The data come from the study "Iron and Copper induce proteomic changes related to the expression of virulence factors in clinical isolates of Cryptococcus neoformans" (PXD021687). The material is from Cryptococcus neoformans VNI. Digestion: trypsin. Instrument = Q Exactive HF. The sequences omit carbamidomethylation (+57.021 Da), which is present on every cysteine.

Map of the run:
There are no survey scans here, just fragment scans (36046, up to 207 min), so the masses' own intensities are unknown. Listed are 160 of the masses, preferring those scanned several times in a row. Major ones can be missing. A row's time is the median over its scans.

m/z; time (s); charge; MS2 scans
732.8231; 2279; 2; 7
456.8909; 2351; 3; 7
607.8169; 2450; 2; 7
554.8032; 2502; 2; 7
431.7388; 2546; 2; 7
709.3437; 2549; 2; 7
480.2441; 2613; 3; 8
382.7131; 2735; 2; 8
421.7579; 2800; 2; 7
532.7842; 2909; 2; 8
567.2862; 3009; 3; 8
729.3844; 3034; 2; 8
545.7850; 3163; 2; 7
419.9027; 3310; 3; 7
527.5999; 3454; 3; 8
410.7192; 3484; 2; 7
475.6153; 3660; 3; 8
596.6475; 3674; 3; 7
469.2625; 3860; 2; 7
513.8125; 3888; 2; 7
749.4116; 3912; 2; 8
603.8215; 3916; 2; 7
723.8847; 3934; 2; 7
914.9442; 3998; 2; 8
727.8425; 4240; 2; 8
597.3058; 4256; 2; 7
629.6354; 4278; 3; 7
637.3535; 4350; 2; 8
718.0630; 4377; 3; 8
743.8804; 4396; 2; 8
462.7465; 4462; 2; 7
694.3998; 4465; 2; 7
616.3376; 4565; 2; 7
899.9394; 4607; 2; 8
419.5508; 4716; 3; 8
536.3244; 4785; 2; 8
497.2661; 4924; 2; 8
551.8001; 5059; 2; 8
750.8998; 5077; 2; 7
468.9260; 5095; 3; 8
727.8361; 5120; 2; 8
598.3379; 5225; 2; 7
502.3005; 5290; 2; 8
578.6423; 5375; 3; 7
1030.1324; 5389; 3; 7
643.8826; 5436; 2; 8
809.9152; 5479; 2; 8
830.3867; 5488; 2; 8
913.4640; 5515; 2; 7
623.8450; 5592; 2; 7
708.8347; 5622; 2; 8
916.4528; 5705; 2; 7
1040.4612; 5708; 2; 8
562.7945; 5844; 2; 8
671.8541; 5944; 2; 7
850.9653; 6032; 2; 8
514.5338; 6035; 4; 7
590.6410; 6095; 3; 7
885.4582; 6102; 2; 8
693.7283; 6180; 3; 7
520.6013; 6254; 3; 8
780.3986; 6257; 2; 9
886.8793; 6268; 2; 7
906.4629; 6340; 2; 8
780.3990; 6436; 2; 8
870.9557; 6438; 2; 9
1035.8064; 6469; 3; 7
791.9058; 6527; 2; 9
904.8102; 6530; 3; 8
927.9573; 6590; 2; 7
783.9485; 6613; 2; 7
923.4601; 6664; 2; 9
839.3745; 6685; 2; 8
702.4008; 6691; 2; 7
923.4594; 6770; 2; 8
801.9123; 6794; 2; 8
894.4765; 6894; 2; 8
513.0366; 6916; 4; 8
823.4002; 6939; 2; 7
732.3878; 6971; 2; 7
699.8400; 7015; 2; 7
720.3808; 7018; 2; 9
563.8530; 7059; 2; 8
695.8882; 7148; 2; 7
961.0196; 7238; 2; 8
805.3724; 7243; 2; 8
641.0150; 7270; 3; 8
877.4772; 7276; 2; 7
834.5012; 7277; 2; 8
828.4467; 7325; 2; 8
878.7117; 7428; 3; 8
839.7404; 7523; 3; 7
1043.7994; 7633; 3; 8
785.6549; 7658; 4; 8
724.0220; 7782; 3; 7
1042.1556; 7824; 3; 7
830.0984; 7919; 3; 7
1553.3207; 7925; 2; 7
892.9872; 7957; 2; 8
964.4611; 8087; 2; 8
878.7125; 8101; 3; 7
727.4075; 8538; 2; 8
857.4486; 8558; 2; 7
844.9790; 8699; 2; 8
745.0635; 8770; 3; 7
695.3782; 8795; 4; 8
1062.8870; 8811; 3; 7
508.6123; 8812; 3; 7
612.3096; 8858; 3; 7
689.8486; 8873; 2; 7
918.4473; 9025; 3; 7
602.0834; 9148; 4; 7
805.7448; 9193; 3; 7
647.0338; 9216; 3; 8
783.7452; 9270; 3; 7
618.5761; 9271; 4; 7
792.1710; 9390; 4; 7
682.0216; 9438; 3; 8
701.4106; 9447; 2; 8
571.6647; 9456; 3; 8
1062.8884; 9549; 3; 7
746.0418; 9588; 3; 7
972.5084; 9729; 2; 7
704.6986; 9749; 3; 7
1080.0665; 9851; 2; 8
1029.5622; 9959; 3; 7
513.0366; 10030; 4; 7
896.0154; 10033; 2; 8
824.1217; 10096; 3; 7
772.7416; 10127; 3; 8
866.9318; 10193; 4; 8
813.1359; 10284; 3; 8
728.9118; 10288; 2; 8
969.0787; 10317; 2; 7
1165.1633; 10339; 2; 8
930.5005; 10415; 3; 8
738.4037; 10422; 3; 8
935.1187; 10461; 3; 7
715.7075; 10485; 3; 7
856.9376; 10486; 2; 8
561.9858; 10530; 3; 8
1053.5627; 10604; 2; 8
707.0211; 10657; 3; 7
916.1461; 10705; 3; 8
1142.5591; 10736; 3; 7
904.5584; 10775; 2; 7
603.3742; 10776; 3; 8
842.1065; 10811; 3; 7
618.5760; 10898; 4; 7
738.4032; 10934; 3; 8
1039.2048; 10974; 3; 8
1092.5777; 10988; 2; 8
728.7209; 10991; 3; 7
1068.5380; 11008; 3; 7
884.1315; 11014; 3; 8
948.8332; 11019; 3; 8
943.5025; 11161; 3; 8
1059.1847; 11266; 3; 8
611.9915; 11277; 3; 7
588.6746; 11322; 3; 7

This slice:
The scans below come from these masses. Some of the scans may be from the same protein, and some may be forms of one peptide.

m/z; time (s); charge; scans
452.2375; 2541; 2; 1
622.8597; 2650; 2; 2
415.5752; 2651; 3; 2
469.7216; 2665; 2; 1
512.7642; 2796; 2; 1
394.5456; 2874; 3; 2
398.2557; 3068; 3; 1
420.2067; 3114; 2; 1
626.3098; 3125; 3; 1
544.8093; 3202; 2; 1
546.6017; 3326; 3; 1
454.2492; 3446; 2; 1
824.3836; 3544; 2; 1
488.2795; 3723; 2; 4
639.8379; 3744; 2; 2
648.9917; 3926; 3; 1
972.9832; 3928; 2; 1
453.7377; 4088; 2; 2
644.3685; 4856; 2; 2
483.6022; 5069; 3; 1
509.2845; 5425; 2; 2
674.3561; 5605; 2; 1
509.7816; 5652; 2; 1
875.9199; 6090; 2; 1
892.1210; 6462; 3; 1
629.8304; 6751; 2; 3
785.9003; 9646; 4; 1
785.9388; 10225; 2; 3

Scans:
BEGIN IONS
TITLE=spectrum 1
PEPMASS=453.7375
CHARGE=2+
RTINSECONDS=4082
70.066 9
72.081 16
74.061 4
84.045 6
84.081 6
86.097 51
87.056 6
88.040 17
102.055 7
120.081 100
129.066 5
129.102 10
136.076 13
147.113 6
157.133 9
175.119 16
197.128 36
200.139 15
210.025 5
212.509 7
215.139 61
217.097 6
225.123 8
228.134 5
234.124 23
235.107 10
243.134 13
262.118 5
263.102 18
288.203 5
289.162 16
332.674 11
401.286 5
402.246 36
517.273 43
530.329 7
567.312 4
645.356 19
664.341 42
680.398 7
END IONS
Fragment ions: y1 (175.119) | y2 (289.162) | y3 (402.246) | y4 (517.273) | y5 (664.341) | y5²⁺ (332.674) | b2 (243.134) | b2-H2O (225.123) | a1 (102.055) | a2 (215.139) | internal LN-CO (200.139) | internal LN (228.134) | internal FD-CO (235.107) | internal FD (263.102) | Imm-E-H2O (84.045) | Imm-L/I (86.097) | Imm-N (87.056) | Imm-D (88.040) | Imm-F (120.081)
Possible sequences: {"EIFDLNR": "98%"}

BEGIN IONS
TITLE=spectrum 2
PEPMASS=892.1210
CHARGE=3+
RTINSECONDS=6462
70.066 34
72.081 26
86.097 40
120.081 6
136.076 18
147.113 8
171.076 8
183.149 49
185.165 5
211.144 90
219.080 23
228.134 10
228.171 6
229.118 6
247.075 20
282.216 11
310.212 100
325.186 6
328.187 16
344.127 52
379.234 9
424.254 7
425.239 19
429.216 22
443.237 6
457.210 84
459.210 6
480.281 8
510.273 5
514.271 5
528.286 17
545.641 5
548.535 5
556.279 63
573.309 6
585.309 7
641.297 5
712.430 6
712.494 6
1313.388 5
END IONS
Fragment ions: y4 (443.237) | y5 (514.271) | y6 (585.309) | y11²⁺ (573.309) | b2 (247.075) | b3 (344.127) | b4 (457.210) | b5 (556.279) | a2 (219.080) | a4 (429.216) | a5 (528.286) | internal PI-CO (183.149) | internal PI (211.144) | internal DI (229.118) | internal PIV (310.212) | Imm-P (70.066) | Imm-V (72.081) | Imm-L/I (86.097) | Imm-Y (136.076)
Possible sequences: {"DMPIVPSIGNNDIYPHNVLAAGPNR": "90%"}

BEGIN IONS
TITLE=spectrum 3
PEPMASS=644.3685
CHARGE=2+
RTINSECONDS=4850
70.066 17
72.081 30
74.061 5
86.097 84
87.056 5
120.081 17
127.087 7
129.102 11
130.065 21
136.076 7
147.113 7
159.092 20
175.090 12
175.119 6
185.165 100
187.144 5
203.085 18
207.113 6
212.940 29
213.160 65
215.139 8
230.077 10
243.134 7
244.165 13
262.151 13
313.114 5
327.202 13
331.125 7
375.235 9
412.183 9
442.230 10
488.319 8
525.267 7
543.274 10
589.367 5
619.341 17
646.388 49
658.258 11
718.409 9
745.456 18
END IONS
Fragment ions: none made
Possible sequences: no confident match

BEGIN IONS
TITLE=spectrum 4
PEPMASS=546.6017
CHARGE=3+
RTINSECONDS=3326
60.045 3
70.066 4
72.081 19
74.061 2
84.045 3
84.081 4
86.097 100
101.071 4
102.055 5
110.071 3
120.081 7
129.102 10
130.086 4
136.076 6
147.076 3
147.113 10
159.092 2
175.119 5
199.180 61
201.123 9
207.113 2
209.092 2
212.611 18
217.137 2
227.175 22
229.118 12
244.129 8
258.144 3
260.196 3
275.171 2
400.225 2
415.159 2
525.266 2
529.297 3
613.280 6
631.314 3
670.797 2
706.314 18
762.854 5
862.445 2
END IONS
Fragment ions: y1 (147.113) | y1²⁺ (74.061) | y2 (275.171) | y4 (525.266) | y9²⁺ (613.280) | y10²⁺ (670.797) | y11²⁺ (706.314) | y12²⁺ (762.854) | b2 (227.175) | y1-H2O (129.102) | y1-NH3 (130.086) | y2-NH3 (258.144) | a2 (199.180) | Imm-S (60.045) | Imm-E-H2O (84.045) | Imm-K-NH3 (84.081) | Imm-L/I (86.097) | Imm-Q (101.071) | Imm-E (102.055) | Imm-Y (136.076) | Imm-W (159.092)
Possible sequences: {"LLADDRNEWSYQK": "99%"}

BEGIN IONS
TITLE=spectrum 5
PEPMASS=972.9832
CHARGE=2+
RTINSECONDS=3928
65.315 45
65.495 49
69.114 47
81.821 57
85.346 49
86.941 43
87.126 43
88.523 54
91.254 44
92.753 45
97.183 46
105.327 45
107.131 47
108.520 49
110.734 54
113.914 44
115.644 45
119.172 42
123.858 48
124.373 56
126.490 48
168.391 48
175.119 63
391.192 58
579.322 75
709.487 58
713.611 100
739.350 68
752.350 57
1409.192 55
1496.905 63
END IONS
Fragment ions: y1 (175.119) | y3 (391.192) | y12²⁺ (752.350) | b6 (579.322) | b7 (739.350)
Possible sequences: {"GVTIAHCPLSNQYLSER": "90%"}

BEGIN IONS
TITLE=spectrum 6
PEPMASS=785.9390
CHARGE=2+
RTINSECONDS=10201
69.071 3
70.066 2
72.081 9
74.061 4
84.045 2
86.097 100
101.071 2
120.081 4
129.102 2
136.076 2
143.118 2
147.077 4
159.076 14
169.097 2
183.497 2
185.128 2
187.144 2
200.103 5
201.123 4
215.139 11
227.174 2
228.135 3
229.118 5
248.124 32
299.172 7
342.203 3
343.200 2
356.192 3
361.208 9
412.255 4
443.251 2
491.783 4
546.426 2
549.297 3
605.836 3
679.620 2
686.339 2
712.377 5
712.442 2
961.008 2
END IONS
Fragment ions: none made
Possible sequences: no peptide assigned

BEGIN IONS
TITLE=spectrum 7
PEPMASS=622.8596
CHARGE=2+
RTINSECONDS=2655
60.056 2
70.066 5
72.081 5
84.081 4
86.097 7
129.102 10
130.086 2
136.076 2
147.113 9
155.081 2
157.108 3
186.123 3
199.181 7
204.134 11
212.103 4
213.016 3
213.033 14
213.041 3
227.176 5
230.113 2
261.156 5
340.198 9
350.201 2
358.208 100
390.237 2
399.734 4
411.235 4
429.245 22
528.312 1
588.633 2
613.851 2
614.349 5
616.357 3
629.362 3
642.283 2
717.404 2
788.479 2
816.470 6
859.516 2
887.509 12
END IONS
Fragment ions: y1 (147.113) | y2 (204.134) | y3 (261.156) | y4 (358.208) | y5 (429.245) | y6 (528.312) | y7 (629.362) | b5 (616.357) | b6 (717.404) | b7 (816.470) | b8 (887.509) | y1-H2O (129.102) | y1-NH3 (130.086) | y2-H2O (186.123) | y4-H2O (340.198) | b6-H2O²⁺ (350.201) | b7-H2O²⁺ (399.734) | a7 (788.479) | a8 (859.516) | precursor-H2O²⁺ (613.851) | precursor-NH3²⁺ (614.349) | internal PG (155.081) | internal PGG (212.103) | Imm-P (70.066) | Imm-V (72.081) | Imm-K-NH3 (84.081)
Possible sequences: {"RFVNVTVAPGGK": "99%"}

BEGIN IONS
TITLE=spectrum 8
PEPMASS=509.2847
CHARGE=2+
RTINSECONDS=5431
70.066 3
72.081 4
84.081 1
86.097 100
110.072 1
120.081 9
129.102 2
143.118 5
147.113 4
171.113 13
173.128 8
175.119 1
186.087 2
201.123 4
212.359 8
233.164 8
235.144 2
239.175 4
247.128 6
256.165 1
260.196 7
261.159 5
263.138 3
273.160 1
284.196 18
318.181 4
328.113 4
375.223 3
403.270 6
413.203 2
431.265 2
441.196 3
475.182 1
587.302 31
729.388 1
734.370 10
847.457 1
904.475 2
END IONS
Fragment ions: none made
Possible sequences: not identified

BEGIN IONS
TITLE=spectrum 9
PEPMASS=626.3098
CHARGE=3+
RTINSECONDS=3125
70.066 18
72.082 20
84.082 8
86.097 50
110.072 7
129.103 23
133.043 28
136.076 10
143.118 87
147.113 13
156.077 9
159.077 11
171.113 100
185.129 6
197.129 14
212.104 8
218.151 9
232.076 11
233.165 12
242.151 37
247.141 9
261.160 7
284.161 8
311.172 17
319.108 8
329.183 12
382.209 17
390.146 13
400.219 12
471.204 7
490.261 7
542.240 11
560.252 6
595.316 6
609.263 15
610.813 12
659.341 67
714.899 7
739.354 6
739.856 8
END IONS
Fragment ions: y1 (147.113) | y2 (218.151) | y9²⁺ (490.261) | y12²⁺ (610.813) | y13²⁺ (659.341) | y14²⁺ (739.354) | b2 (171.113) | b3 (242.151) | b4 (329.183) | b5 (400.219) | b6 (560.252) | y1-H2O (129.103) | b4-H2O (311.172) | b5-H2O (382.209) | b6-H2O (542.240) | a2 (143.118) | internal AS (159.077) | internal LA (185.129) | internal AC (232.076) | internal SAC (319.108) | internal ASAC (390.146) | Imm-P (70.066) | Imm-V (72.082) | Imm-K-NH3 (84.082) | Imm-L/I (86.097) | Imm-H (110.072) | Imm-C(cam) (133.043) | y14²⁺ iso1 (739.856)
Possible sequences: {"GLASACPPGSPGWQHGVAK": "99%"}

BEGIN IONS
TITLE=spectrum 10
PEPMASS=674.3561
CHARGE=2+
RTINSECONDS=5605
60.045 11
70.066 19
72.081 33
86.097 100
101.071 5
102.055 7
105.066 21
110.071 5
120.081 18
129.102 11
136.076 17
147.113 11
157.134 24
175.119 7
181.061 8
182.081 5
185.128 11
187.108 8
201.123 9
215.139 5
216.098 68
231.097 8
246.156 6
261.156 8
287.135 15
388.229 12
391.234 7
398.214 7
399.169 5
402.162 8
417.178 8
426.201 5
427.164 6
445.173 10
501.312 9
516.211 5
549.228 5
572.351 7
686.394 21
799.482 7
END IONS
Fragment ions: y1 (175.119) | y2 (246.156) | y4 (388.229) | y5 (501.312) | y6 (572.351) | y7 (686.394) | y8 (799.482) | b2 (216.098) | b3 (287.135) | b4 (402.162) | b5 (549.228) | a1 (60.045) | internal AL-CO (157.134) | internal AL (185.128) | Imm-L/I (86.097) | Imm-Q (101.071) | Imm-F (120.081)
Possible sequences: {"SQADFINALAAAR": "99%"}

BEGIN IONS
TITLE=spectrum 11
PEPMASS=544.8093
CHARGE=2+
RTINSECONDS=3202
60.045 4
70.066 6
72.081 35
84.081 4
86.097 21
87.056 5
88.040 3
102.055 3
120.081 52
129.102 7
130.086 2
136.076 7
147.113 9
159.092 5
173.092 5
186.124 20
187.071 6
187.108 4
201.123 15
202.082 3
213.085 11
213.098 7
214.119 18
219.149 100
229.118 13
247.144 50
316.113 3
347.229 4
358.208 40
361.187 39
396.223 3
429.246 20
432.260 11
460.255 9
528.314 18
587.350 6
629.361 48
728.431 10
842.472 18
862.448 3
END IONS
Compared with scan 7, the neutral mass is about 156.10 Da lighter. Recurring here: that scan's y1, y4, y5, y6 and y7. Shifted by that mass: scan 7's b5 to 460.255 (b4 here).
Fragment ions: y1 (147.113) | y4 (358.208) | y5 (429.246) | y6 (528.314) | y7 (629.361) | y8 (728.431) | y9 (842.472) | b2 (247.144) | b3 (361.187) | b4 (460.255) | y1-H2O (129.102) | y1-NH3 (130.086) | y2-H2O (186.124) | y2-NH3 (187.108) | a2 (219.149) | a4 (432.260) | internal VT (201.123) | internal VN (214.119) | Imm-P (70.066) | Imm-V (72.081) | Imm-K-NH3 (84.081) | Imm-N (87.056) | Imm-F (120.081)
Possible sequences: {"FVNVTVAPGGK": "99%"}

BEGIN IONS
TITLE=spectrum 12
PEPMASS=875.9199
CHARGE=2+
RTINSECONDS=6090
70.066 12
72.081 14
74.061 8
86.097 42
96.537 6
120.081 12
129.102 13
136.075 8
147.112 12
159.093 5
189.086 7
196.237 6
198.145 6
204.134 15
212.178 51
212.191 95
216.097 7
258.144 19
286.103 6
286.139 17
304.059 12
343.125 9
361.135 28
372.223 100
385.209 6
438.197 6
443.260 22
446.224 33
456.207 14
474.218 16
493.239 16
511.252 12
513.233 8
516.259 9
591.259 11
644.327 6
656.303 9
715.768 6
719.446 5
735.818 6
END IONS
Fragment ions: y1 (147.112) | y2 (204.134) | y4 (372.223) | y5 (443.260) | b2 (189.086) | b4 (361.135) | b5 (474.218) | b7 (644.327) | y1-H2O (129.102) | y3-NH3 (258.144) | b3-H2O (286.103) | b4-H2O (343.125) | b5-H2O (456.207) | b6-H2O (513.233) | a1 (74.061) | a5 (446.224) | internal DGI (286.139) | Imm-P (70.066) | Imm-L/I (86.097) | Imm-F (120.081)
Possible sequences: {"TSDGIGLEDICFAPAGK": "99%"}

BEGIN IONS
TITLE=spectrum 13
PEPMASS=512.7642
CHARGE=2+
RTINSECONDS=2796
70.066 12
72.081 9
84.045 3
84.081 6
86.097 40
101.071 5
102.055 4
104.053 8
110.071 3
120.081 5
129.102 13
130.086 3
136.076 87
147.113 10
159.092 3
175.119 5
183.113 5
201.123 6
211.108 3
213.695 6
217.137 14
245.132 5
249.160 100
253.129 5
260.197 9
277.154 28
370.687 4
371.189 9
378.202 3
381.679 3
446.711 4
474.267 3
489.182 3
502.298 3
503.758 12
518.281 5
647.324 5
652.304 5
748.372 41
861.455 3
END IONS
Fragment ions: y1 (147.113) | y2 (260.197) | y4 (518.281) | y5 (647.324) | y6 (748.372) | y7 (861.455) | b2 (277.154) | b3 (378.202) | y1-H2O (129.102) | y1-NH3 (130.086) | a2 (249.160) | precursor-H2O²⁺ (503.758) | internal TEEE (489.182) | Imm-E-H2O (84.045) | Imm-K-NH3 (84.081) | Imm-L/I (86.097) | Imm-E (102.055) | Imm-Y (136.076)
Possible sequences: {"YLTEEELK": "99%"}

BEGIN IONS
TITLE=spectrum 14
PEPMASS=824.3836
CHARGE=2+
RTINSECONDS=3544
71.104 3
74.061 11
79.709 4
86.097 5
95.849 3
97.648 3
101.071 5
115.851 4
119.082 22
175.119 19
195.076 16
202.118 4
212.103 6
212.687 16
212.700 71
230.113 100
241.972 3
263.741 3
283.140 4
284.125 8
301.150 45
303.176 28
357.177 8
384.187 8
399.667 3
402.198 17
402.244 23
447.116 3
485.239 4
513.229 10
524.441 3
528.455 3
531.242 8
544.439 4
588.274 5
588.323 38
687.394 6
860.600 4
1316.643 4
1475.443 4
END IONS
Fragment ions: y1 (175.119) | y2 (303.176) | y3 (402.244) | y4 (588.323) | y5 (687.394) | b2 (230.113) | b3 (301.150) | b4 (402.198) | b5 (531.242) | b2-H2O (212.103) | b3-H2O (283.140) | b3-NH3 (284.125) | b4-H2O (384.187) | b5-H2O (513.229) | a1 (74.061) | a2 (202.118) | Imm-Q (101.071)
Possible sequences: {"TQATEGEEDVWVQR": "99%"}

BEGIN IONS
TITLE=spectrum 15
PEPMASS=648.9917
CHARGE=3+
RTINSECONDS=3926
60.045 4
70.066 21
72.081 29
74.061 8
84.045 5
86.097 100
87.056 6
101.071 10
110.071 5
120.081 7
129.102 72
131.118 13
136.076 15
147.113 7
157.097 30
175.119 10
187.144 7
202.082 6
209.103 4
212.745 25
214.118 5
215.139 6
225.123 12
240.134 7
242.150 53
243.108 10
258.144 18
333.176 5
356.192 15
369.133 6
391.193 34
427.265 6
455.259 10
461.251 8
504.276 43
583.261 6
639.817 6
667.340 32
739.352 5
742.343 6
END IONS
The same neutral mass as scan 5, at another charge and at about the same time. The peaks in common include that scan's b7, y1 and y3.
Fragment ions: y1 (175.119) | y3 (391.193) | y4 (504.276) | y5 (667.340) | b2 (157.097) | b3 (258.144) | b7 (739.352) | b12²⁺ (639.817) | b3-H2O (240.134) | a2 (129.102) | internal TI-CO (187.144) | internal SN (202.082) | internal AH (209.103) | internal TI (215.139) | internal NQ (243.108) | internal AHC (369.133) | Imm-S (60.045) | Imm-P (70.066) | Imm-V (72.081) | Imm-T (74.061) | Imm-E-H2O (84.045) | Imm-L/I (86.097) | Imm-N (87.056) | Imm-Q (101.071) | Imm-H (110.071) | Imm-Y (136.076)
Possible sequences: {"GVTIAHCPLSNQYLSER": "90%"}
Probable co-eluting peptide: IQNVVYM[+15.9949]VGEK [z=2] - y1 (147.113) | b2 (242.150) | y3 (333.176) | b3 (356.192) | b4 (455.259) | y6 (742.343)

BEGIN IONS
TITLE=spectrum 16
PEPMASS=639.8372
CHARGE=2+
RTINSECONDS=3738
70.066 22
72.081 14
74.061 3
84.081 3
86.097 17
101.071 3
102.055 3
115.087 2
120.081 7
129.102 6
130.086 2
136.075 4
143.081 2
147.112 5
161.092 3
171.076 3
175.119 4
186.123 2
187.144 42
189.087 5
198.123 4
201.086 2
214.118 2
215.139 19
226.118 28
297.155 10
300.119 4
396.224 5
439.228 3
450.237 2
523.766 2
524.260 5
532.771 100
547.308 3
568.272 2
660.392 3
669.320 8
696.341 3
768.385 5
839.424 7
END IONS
Fragment ions: y1 (175.119) | y3 (439.228) | y4 (568.272) | y5 (669.320) | y6 (768.385) | y7 (839.424) | y9²⁺ (532.771) | b2 (215.139) | y9-H2O²⁺ (523.766) | y9-NH3²⁺ (524.260) | a1 (74.061) | a2 (187.144) | internal PQ-CO (198.123) | internal PQ (226.118) | internal PQA (297.155) | internal PQAV (396.224) | Imm-P (70.066) | Imm-V (72.081) | Imm-L/I (86.097) | Imm-Q (101.071) | Imm-E (102.055) | Imm-Y (136.075)
Possible sequences: {"TLPQAVTEYTR": "99%"}

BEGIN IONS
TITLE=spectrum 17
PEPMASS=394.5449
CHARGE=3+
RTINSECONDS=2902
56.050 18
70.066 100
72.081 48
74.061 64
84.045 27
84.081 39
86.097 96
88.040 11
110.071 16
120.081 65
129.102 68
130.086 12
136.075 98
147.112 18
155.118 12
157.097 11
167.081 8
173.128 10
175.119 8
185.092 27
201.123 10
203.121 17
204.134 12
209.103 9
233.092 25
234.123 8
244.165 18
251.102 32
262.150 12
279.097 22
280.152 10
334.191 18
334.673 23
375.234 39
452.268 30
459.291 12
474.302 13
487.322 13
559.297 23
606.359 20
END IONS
Fragment ions: y1 (147.112) | y1²⁺ (74.061) | y2 (244.165) | y4 (459.291) | y5 (606.359) | y8²⁺ (452.268) | b2 (279.097) | y1-H2O (129.102) | y1-NH3 (130.086) | a2 (251.102) | internal PS-CO (157.097) | internal PS-H2O (167.081) | internal SI-CO (173.128) | internal PS (185.092) | internal SI (201.123) | Imm-P (70.066) | Imm-K-NH3 (84.081) | Imm-L/I (86.097) | Imm-D (88.040) | Imm-F (120.081) | Imm-Y (136.075)
Possible sequences: {"YDPSIFSKPK": "99%"}

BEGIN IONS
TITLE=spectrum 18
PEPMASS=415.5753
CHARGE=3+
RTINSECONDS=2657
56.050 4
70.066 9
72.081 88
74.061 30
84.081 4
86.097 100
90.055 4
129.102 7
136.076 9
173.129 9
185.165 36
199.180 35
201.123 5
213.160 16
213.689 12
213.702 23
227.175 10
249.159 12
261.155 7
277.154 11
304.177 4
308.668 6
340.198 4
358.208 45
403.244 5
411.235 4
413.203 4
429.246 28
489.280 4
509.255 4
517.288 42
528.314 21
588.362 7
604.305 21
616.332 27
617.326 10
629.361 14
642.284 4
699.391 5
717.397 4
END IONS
Same neutral mass as scan 7, at another charge and at about the same time. The peaks in common include that scan's b6, y3, y4, y5, y6 and y7.
Fragment ions: y1²⁺ (74.061) | y3 (261.155) | y4 (358.208) | y5 (429.246) | y6 (528.314) | y7 (629.361) | b2 (304.177) | b3 (403.244) | b4 (517.288) | b6 (717.397) | y1-H2O (129.102) | y4-H2O (340.198) | b6-H2O (699.391) | internal VT-CO (173.129) | internal VT (201.123) | Imm-P (70.066) | Imm-V (72.081) | Imm-K-NH3 (84.081)
Possible sequences: {"RFVNVTVAPGGK": "99%"}

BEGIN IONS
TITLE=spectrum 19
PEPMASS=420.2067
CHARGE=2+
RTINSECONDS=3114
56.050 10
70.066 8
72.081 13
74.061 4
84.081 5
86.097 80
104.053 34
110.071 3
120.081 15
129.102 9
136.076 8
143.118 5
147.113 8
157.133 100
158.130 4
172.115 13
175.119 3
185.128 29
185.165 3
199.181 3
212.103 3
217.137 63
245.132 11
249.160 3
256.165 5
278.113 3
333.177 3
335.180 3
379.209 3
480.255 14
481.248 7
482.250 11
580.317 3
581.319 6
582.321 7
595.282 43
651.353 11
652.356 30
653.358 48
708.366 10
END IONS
Fragment ions: y1 (175.119) | y3 (379.209) | y4 (480.255) | y5 (595.282) | y6 (708.366) | b2 (245.132) | a2 (217.137) | Imm-T (74.061) | Imm-L/I (86.097) | Imm-M (104.053) | Imm-F (120.081)
Possible sequences: {"MLDTFGR": "99%"}

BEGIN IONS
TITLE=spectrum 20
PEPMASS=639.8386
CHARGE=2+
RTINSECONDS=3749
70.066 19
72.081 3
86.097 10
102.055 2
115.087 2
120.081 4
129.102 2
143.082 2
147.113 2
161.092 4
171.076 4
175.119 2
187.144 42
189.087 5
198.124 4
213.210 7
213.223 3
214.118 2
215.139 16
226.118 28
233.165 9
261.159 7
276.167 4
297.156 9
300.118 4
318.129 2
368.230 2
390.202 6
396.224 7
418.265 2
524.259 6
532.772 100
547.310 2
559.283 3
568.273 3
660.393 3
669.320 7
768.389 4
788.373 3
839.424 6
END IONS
The same precursor as scan 16 and at about the same time. Shared peaks include that scan's b2, y1, y4, y5, y6, y7 and y9²⁺.
Fragment ions: y1 (175.119) | y2 (276.167) | y4 (568.273) | y5 (669.320) | y6 (768.389) | y7 (839.424) | y9²⁺ (532.772) | b2 (215.139) | y9-NH3²⁺ (524.259) | a2 (187.144) | internal PQ-CO (198.124) | internal PQ (226.118) | internal PQA (297.156) | internal PQAV (396.224) | Imm-P (70.066) | Imm-V (72.081) | Imm-L/I (86.097) | Imm-E (102.055)
Possible sequences: {"TLPQAVTEYTR": "99%"}

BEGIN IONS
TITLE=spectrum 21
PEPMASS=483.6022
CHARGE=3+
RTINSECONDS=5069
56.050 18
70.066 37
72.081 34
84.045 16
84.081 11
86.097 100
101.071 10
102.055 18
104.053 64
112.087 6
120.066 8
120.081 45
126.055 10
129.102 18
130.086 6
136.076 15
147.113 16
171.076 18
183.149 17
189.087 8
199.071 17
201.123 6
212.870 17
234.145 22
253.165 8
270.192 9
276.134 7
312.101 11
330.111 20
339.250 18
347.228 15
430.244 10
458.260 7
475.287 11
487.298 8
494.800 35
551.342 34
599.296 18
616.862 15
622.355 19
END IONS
Fragment ions: y1 (147.113) | y2 (234.145) | y3 (347.228) | y4 (475.287) | y5 (622.355) | y8²⁺ (494.800) | y9²⁺ (551.342) | y10²⁺ (616.862) | y1-H2O (129.102) | y1-NH3 (130.086) | y4-NH3 (458.260) | b2-H2O (199.071) | b3-H2O (330.111) | b5-H2O (599.296) | a1 (102.055) | a2 (189.087) | internal LS (201.123) | internal LR (270.192) | internal FQ (276.134) | Imm-P (70.066) | Imm-E-H2O (84.045) | Imm-K-NH3 (84.081) | Imm-L/I (86.097) | Imm-Q (101.071) | Imm-M (104.053) | Imm-R-NH3 (112.087) | Imm-F (120.081)
Possible sequences: {"ESMLRPIFQLSK": "99%"}

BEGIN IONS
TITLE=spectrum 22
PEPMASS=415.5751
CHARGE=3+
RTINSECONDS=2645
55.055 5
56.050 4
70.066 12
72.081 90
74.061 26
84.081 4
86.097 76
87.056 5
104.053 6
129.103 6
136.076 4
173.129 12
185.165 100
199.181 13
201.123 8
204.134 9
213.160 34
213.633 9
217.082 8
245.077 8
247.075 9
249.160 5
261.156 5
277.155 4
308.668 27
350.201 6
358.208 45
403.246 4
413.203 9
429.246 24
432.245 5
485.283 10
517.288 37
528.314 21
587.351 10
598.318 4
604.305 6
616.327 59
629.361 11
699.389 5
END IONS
The same precursor as scan 18 and at about the same time. Shared peaks include that scan's b3, b4, y1²⁺, y3, y4, y5, y6 and y7.
Fragment ions: y1²⁺ (74.061) | y2 (204.134) | y3 (261.156) | y4 (358.208) | y5 (429.246) | y6 (528.314) | y7 (629.361) | b3 (403.246) | b4 (517.288) | y1-H2O (129.103) | b6-H2O (699.389) | b6-H2O²⁺ (350.201) | Imm-P (70.066) | Imm-V (72.081) | Imm-K-NH3 (84.081) | Imm-N (87.056)
Possible sequences: {"RFVNVTVAPGGK": "99%"}

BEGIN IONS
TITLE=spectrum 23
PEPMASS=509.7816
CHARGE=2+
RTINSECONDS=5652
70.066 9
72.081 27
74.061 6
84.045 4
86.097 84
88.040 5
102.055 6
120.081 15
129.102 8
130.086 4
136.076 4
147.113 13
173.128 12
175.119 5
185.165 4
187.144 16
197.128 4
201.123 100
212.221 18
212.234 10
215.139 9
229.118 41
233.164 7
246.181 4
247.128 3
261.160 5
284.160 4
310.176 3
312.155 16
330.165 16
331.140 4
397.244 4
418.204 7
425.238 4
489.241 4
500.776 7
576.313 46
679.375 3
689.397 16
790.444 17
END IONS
Fragment ions: y1 (147.113) | y2 (246.181) | y5 (576.313) | y6 (689.397) | y7 (790.444) | b2 (229.118) | b3 (330.165) | y1-H2O (129.102) | y1-NH3 (130.086) | b3-H2O (312.155) | b4-H2O (425.238) | a1 (88.040) | a2 (201.123) | precursor-H2O²⁺ (500.776) | internal LT-CO (187.144) | internal LT-H2O (197.128) | internal LT (215.139) | internal GSW (331.140) | Imm-V (72.081) | Imm-T (74.061) | Imm-L/I (86.097)
Possible sequences: {"DLTIGSWVK": "99%"}

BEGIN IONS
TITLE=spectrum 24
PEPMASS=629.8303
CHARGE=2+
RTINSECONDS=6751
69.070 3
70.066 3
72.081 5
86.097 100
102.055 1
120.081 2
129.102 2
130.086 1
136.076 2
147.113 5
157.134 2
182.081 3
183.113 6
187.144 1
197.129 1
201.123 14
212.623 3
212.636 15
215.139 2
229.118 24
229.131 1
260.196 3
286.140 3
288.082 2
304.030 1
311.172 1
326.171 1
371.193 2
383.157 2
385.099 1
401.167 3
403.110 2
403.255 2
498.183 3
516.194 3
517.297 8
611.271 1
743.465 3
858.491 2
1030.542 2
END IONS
Fragment ions: y1 (147.113) | y2 (260.196) | y10 (1030.542) | b2 (229.118) | y1-H2O (129.102) | y1-NH3 (130.086) | a2 (201.123) | internal GDL (286.140) | Imm-V (72.081) | Imm-L/I (86.097) | Imm-E (102.055)
Possible sequences: {"VEDIEGDLAGLK": "25%"}

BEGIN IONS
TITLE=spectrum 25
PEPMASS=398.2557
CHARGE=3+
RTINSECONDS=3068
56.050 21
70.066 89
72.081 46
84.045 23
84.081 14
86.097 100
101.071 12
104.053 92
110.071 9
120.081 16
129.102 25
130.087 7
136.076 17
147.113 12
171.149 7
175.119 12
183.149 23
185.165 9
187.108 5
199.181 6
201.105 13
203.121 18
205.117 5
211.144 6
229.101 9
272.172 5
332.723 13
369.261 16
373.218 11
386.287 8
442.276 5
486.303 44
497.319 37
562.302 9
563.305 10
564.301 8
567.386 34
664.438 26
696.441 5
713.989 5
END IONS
Fragment ions: y1 (175.119) | y2 (272.172) | y3 (373.218) | y4 (486.303) | y6 (696.441) | b3 (369.261) | b4 (497.319) | internal PI-CO (183.149) | internal PI (211.144) | Imm-P (70.066) | Imm-V (72.081) | Imm-Q-NH3 (84.045) | Imm-L/I (86.097) | Imm-Q (101.071)
Possible sequences: {"RLVQPIITPR": "99%"}

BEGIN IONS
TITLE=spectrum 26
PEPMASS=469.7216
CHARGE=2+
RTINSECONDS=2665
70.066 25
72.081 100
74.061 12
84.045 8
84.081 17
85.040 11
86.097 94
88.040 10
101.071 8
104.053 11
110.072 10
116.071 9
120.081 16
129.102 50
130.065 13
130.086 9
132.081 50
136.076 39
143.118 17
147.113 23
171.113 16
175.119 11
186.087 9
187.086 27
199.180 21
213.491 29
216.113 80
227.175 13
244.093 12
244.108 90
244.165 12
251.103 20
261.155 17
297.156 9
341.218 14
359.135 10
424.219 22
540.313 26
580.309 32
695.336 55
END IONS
Fragment ions: y1 (147.113) | y2 (261.155) | y3 (424.219) | y5 (580.309) | y6 (695.336) | b2 (244.108) | b3 (359.135) | y1-H2O (129.102) | y1-NH3 (130.086) | a2 (216.113) | Imm-V (72.081) | Imm-K-NH3 (84.081) | Imm-D (88.040) | Imm-Y (136.076)
Possible sequences: {"GWDGVYNK": "99%"}

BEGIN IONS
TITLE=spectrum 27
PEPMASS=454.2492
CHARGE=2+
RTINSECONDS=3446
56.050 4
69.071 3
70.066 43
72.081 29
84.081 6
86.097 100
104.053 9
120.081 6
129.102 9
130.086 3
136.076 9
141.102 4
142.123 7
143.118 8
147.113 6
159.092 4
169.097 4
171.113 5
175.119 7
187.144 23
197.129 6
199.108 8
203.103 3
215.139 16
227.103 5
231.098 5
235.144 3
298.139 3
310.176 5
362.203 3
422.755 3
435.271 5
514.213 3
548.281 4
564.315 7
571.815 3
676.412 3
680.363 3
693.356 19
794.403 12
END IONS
Fragment ions: y1 (175.119) | y3 (435.271) | y4 (564.315) | y5 (693.356) | y6 (794.403) | b2 (215.139) | b2-H2O (197.129) | a2 (187.144) | internal TE-CO (203.103) | internal TE (231.098) | Imm-L/I (86.097) | Imm-F (120.081)
Possible sequences: {"ITEEFLR": "99%"}

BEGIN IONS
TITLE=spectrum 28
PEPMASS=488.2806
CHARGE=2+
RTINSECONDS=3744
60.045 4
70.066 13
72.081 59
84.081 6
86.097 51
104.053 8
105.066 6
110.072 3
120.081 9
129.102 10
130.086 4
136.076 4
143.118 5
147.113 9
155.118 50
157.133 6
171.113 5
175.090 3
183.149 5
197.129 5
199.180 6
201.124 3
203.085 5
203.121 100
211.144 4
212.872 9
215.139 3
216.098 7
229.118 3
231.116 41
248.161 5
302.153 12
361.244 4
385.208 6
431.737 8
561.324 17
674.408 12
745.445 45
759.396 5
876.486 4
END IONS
Fragment ions: y1 (147.113) | y2 (248.161) | y3 (361.244) | y5 (561.324) | y6 (674.408) | y7 (745.445) | y8 (876.486) | b2 (231.116) | b3 (302.153) | y1-H2O (129.102) | y1-NH3 (130.086) | a2 (203.121) | internal MA-CO (175.090) | internal IT-H2O (197.129) | internal MA (203.085) | internal IT (215.139) | internal AIAE (385.208) | Imm-V (72.081) | Imm-K-NH3 (84.081) | Imm-L/I (86.097) | Imm-M (104.053)
Possible sequences: {"VMAIAEITK": "99%"}

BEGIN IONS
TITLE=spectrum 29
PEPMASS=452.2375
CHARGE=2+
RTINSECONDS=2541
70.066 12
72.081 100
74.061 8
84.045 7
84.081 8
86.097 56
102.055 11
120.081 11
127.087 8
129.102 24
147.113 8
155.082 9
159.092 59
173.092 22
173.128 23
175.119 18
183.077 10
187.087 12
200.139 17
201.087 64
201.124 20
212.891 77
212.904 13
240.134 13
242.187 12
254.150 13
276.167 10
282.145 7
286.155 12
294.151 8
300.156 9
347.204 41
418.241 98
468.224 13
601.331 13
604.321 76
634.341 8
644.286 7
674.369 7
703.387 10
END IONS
Fragment ions: y1 (175.119) | y2 (276.167) | y3 (347.204) | y4 (418.241) | y5 (604.321) | y6 (703.387) | b2 (201.087) | b3 (300.156) | y5-NH3²⁺ (294.151) | b2-H2O (183.077) | b3-H2O (282.145) | b4-H2O (468.224) | a1 (102.055) | a2 (173.092) | internal VW (286.155) | Imm-V (72.081) | Imm-T (74.061) | Imm-E-H2O (84.045) | Imm-W (159.092)
Possible sequences: {"EAVWAATR": "99%"}

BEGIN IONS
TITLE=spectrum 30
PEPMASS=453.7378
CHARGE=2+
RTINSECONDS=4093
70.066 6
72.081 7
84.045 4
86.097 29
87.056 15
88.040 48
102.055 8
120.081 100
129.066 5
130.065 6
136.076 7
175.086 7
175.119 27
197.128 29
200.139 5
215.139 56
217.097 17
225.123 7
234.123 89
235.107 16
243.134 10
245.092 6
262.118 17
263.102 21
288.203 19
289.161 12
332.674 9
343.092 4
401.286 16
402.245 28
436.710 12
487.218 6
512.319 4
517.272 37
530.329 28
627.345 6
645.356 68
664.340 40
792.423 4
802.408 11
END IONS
The same precursor as scan 1 and at about the same time. The peaks in common include scan 1's b2, y1, y2, y3, y4, y5 and y5²⁺.
Fragment ions: y1 (175.119) | y2 (289.161) | y3 (402.245) | y4 (517.272) | y5 (664.340) | y5²⁺ (332.674) | b2 (243.134) | b2-H2O (225.123) | b4-H2O (487.218) | a1 (102.055) | a2 (215.139) | internal FD-CO (235.107) | internal FD (263.102) | Imm-E-H2O (84.045) | Imm-L/I (86.097) | Imm-N (87.056) | Imm-D (88.040) | Imm-F (120.081)
Possible sequences: {"EIFDLNR": "99%"}

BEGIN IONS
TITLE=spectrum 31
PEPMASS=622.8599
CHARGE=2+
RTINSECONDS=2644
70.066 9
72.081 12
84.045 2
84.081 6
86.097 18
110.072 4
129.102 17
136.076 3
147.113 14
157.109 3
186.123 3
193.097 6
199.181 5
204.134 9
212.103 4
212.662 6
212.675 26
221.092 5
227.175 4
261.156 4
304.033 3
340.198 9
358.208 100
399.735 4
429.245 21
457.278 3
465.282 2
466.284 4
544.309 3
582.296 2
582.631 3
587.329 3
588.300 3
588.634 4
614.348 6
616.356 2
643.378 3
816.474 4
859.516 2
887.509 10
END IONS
The same precursor as scan 7 and at about the same time. The peaks in common include scan 7's b5, b7, b8, y1, y2, y3, y4 and y5.
Fragment ions: y1 (147.113) | y2 (204.134) | y3 (261.156) | y4 (358.208) | y5 (429.245) | b5 (616.356) | b7 (816.474) | b8 (887.509) | y1-H2O (129.102) | y2-H2O (186.123) | y4-H2O (340.198) | b7-H2O²⁺ (399.735) | a8 (859.516) | precursor-NH3²⁺ (614.348) | internal PGG (212.103) | Imm-P (70.066) | Imm-V (72.081) | Imm-K-NH3 (84.081)
Possible sequences: {"RFVNVTVAPGGK": "99%"}

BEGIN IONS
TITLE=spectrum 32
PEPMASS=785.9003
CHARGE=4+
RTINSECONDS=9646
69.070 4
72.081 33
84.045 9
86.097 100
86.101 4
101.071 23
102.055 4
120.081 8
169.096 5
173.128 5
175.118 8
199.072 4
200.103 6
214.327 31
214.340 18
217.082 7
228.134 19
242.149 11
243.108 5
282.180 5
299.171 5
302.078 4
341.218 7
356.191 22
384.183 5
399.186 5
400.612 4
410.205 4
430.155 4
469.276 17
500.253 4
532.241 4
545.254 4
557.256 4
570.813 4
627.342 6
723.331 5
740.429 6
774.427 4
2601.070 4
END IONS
Fragment ions: none made
Possible sequences: not identified

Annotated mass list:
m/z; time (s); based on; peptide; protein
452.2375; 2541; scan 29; EAVWAATR; Guanine deaminase (J9W0W6)
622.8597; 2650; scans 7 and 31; RFVNVTVAPGGK; 40S ribosomal protein S30 (J9VMQ3)
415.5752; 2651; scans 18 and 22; RFVNVTVAPGGK; 40S ribosomal protein S30 (J9VMQ3)
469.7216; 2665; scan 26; GWDGVYNK; Glycosyl transferase CAP10 domain-containing protein (J9VMI9)
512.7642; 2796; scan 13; YLTEEELK; Glycosyl transferase CAP10 domain-containing protein (J9VMI9)
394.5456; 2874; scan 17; YDPSIFSKPK; Endopolyphosphatase (J9VMD9)
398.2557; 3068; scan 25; RLVQPIITPR; Guanine deaminase (J9W0W6)
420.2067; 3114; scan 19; MLDTFGR; Endopolyphosphatase (J9VMD9)
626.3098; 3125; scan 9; GLASACPPGSPGWQHGVAK; Glycosyl transferase CAP10 domain-containing protein (J9VMI9)
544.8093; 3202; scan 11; FVNVTVAPGGK; 40S ribosomal protein S30 (J9VMQ3)
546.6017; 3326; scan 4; LLADDRNEWSYQK; Glycosyl transferase CAP10 domain-containing protein (J9VMI9)
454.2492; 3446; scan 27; ITEEFLR; Endopolyphosphatase (J9VMD9)
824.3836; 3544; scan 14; TQATEGEEDVWVQR; Glycosyl transferase CAP10 domain-containing protein (J9VMI9)
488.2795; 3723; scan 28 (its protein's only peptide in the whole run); VMAIAEITK; General stress protein FMN-binding split barrel domain-containing protein (J9VUM8) (rests on one peptide)
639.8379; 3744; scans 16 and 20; TLPQAVTEYTR; Glycosyl transferase CAP10 domain-containing protein (J9VMI9)
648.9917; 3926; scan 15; GVTIAHCPLSNQYLSER; Guanine deaminase (J9W0W6)
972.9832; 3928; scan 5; GVTIAHCPLSNQYLSER; Guanine deaminase (J9W0W6)
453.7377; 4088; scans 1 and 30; EIFDLNR; Endopolyphosphatase (J9VMD9)
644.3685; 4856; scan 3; unknown; -
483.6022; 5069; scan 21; ESMLRPIFQLSK; Glycosyl transferase CAP10 domain-containing protein (J9VMI9)
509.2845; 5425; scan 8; unknown; -
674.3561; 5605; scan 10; SQADFINALAAAR; Niemann-Pick C1 protein (J9VSE9)
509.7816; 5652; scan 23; DLTIGSWVK; Endopolyphosphatase (J9VMD9)
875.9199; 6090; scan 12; TSDGIGLEDICFAPAGK; Niemann-Pick C1 protein (J9VSE9)
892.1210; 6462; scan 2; DMPIVPSIGNNDIYPHNVLAAGPNR; Endopolyphosphatase (J9VMD9)
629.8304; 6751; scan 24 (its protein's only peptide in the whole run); VEDIEGDLAGLK (only a guess); Uncharacterized protein (J9VFP6), if the peptide is right (rests on one peptide)
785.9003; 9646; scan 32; unknown; -
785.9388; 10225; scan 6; unknown; -

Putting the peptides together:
- Scans 1, 2, 17, 19, 23, 27 and 30: 6 peptides of Endopolyphosphatase (CNAG_07629, J9VMD9). These scans cover residues 175-181, 187-225, 604-613 and 642-650 of its 676 residues.
- Scans 4, 9, 13, 14, 16, 20, 21 and 26: 7 peptides of Glycosyl transferase CAP10 domain-containing protein (CNAG_06813, J9VMI9). These scans cover residues 88-95, 139-149, 280-287, 300-318, 363-374, 444-457 and 626-638 of its 641 residues.
- Scans 5, 15, 25 and 29: 3 peptides of Guanine deaminase (CNAG_06371, J9W0W6). These scans cover residues 201-210, 290-306 and 380-387 of its 469 residues.
- Scans 7, 11, 18, 22 and 31: 2 peptides of 40S ribosomal protein S30 (CNAG_00819, J9VMQ3). These scans cover residues 43-54 of its 66 residues.
- Scans 10 and 12: 2 peptides of Niemann-Pick C1 protein (CNAG_02298, J9VSE9). These scans cover residues 450-466 and 1086-1098 of its 1332 residues.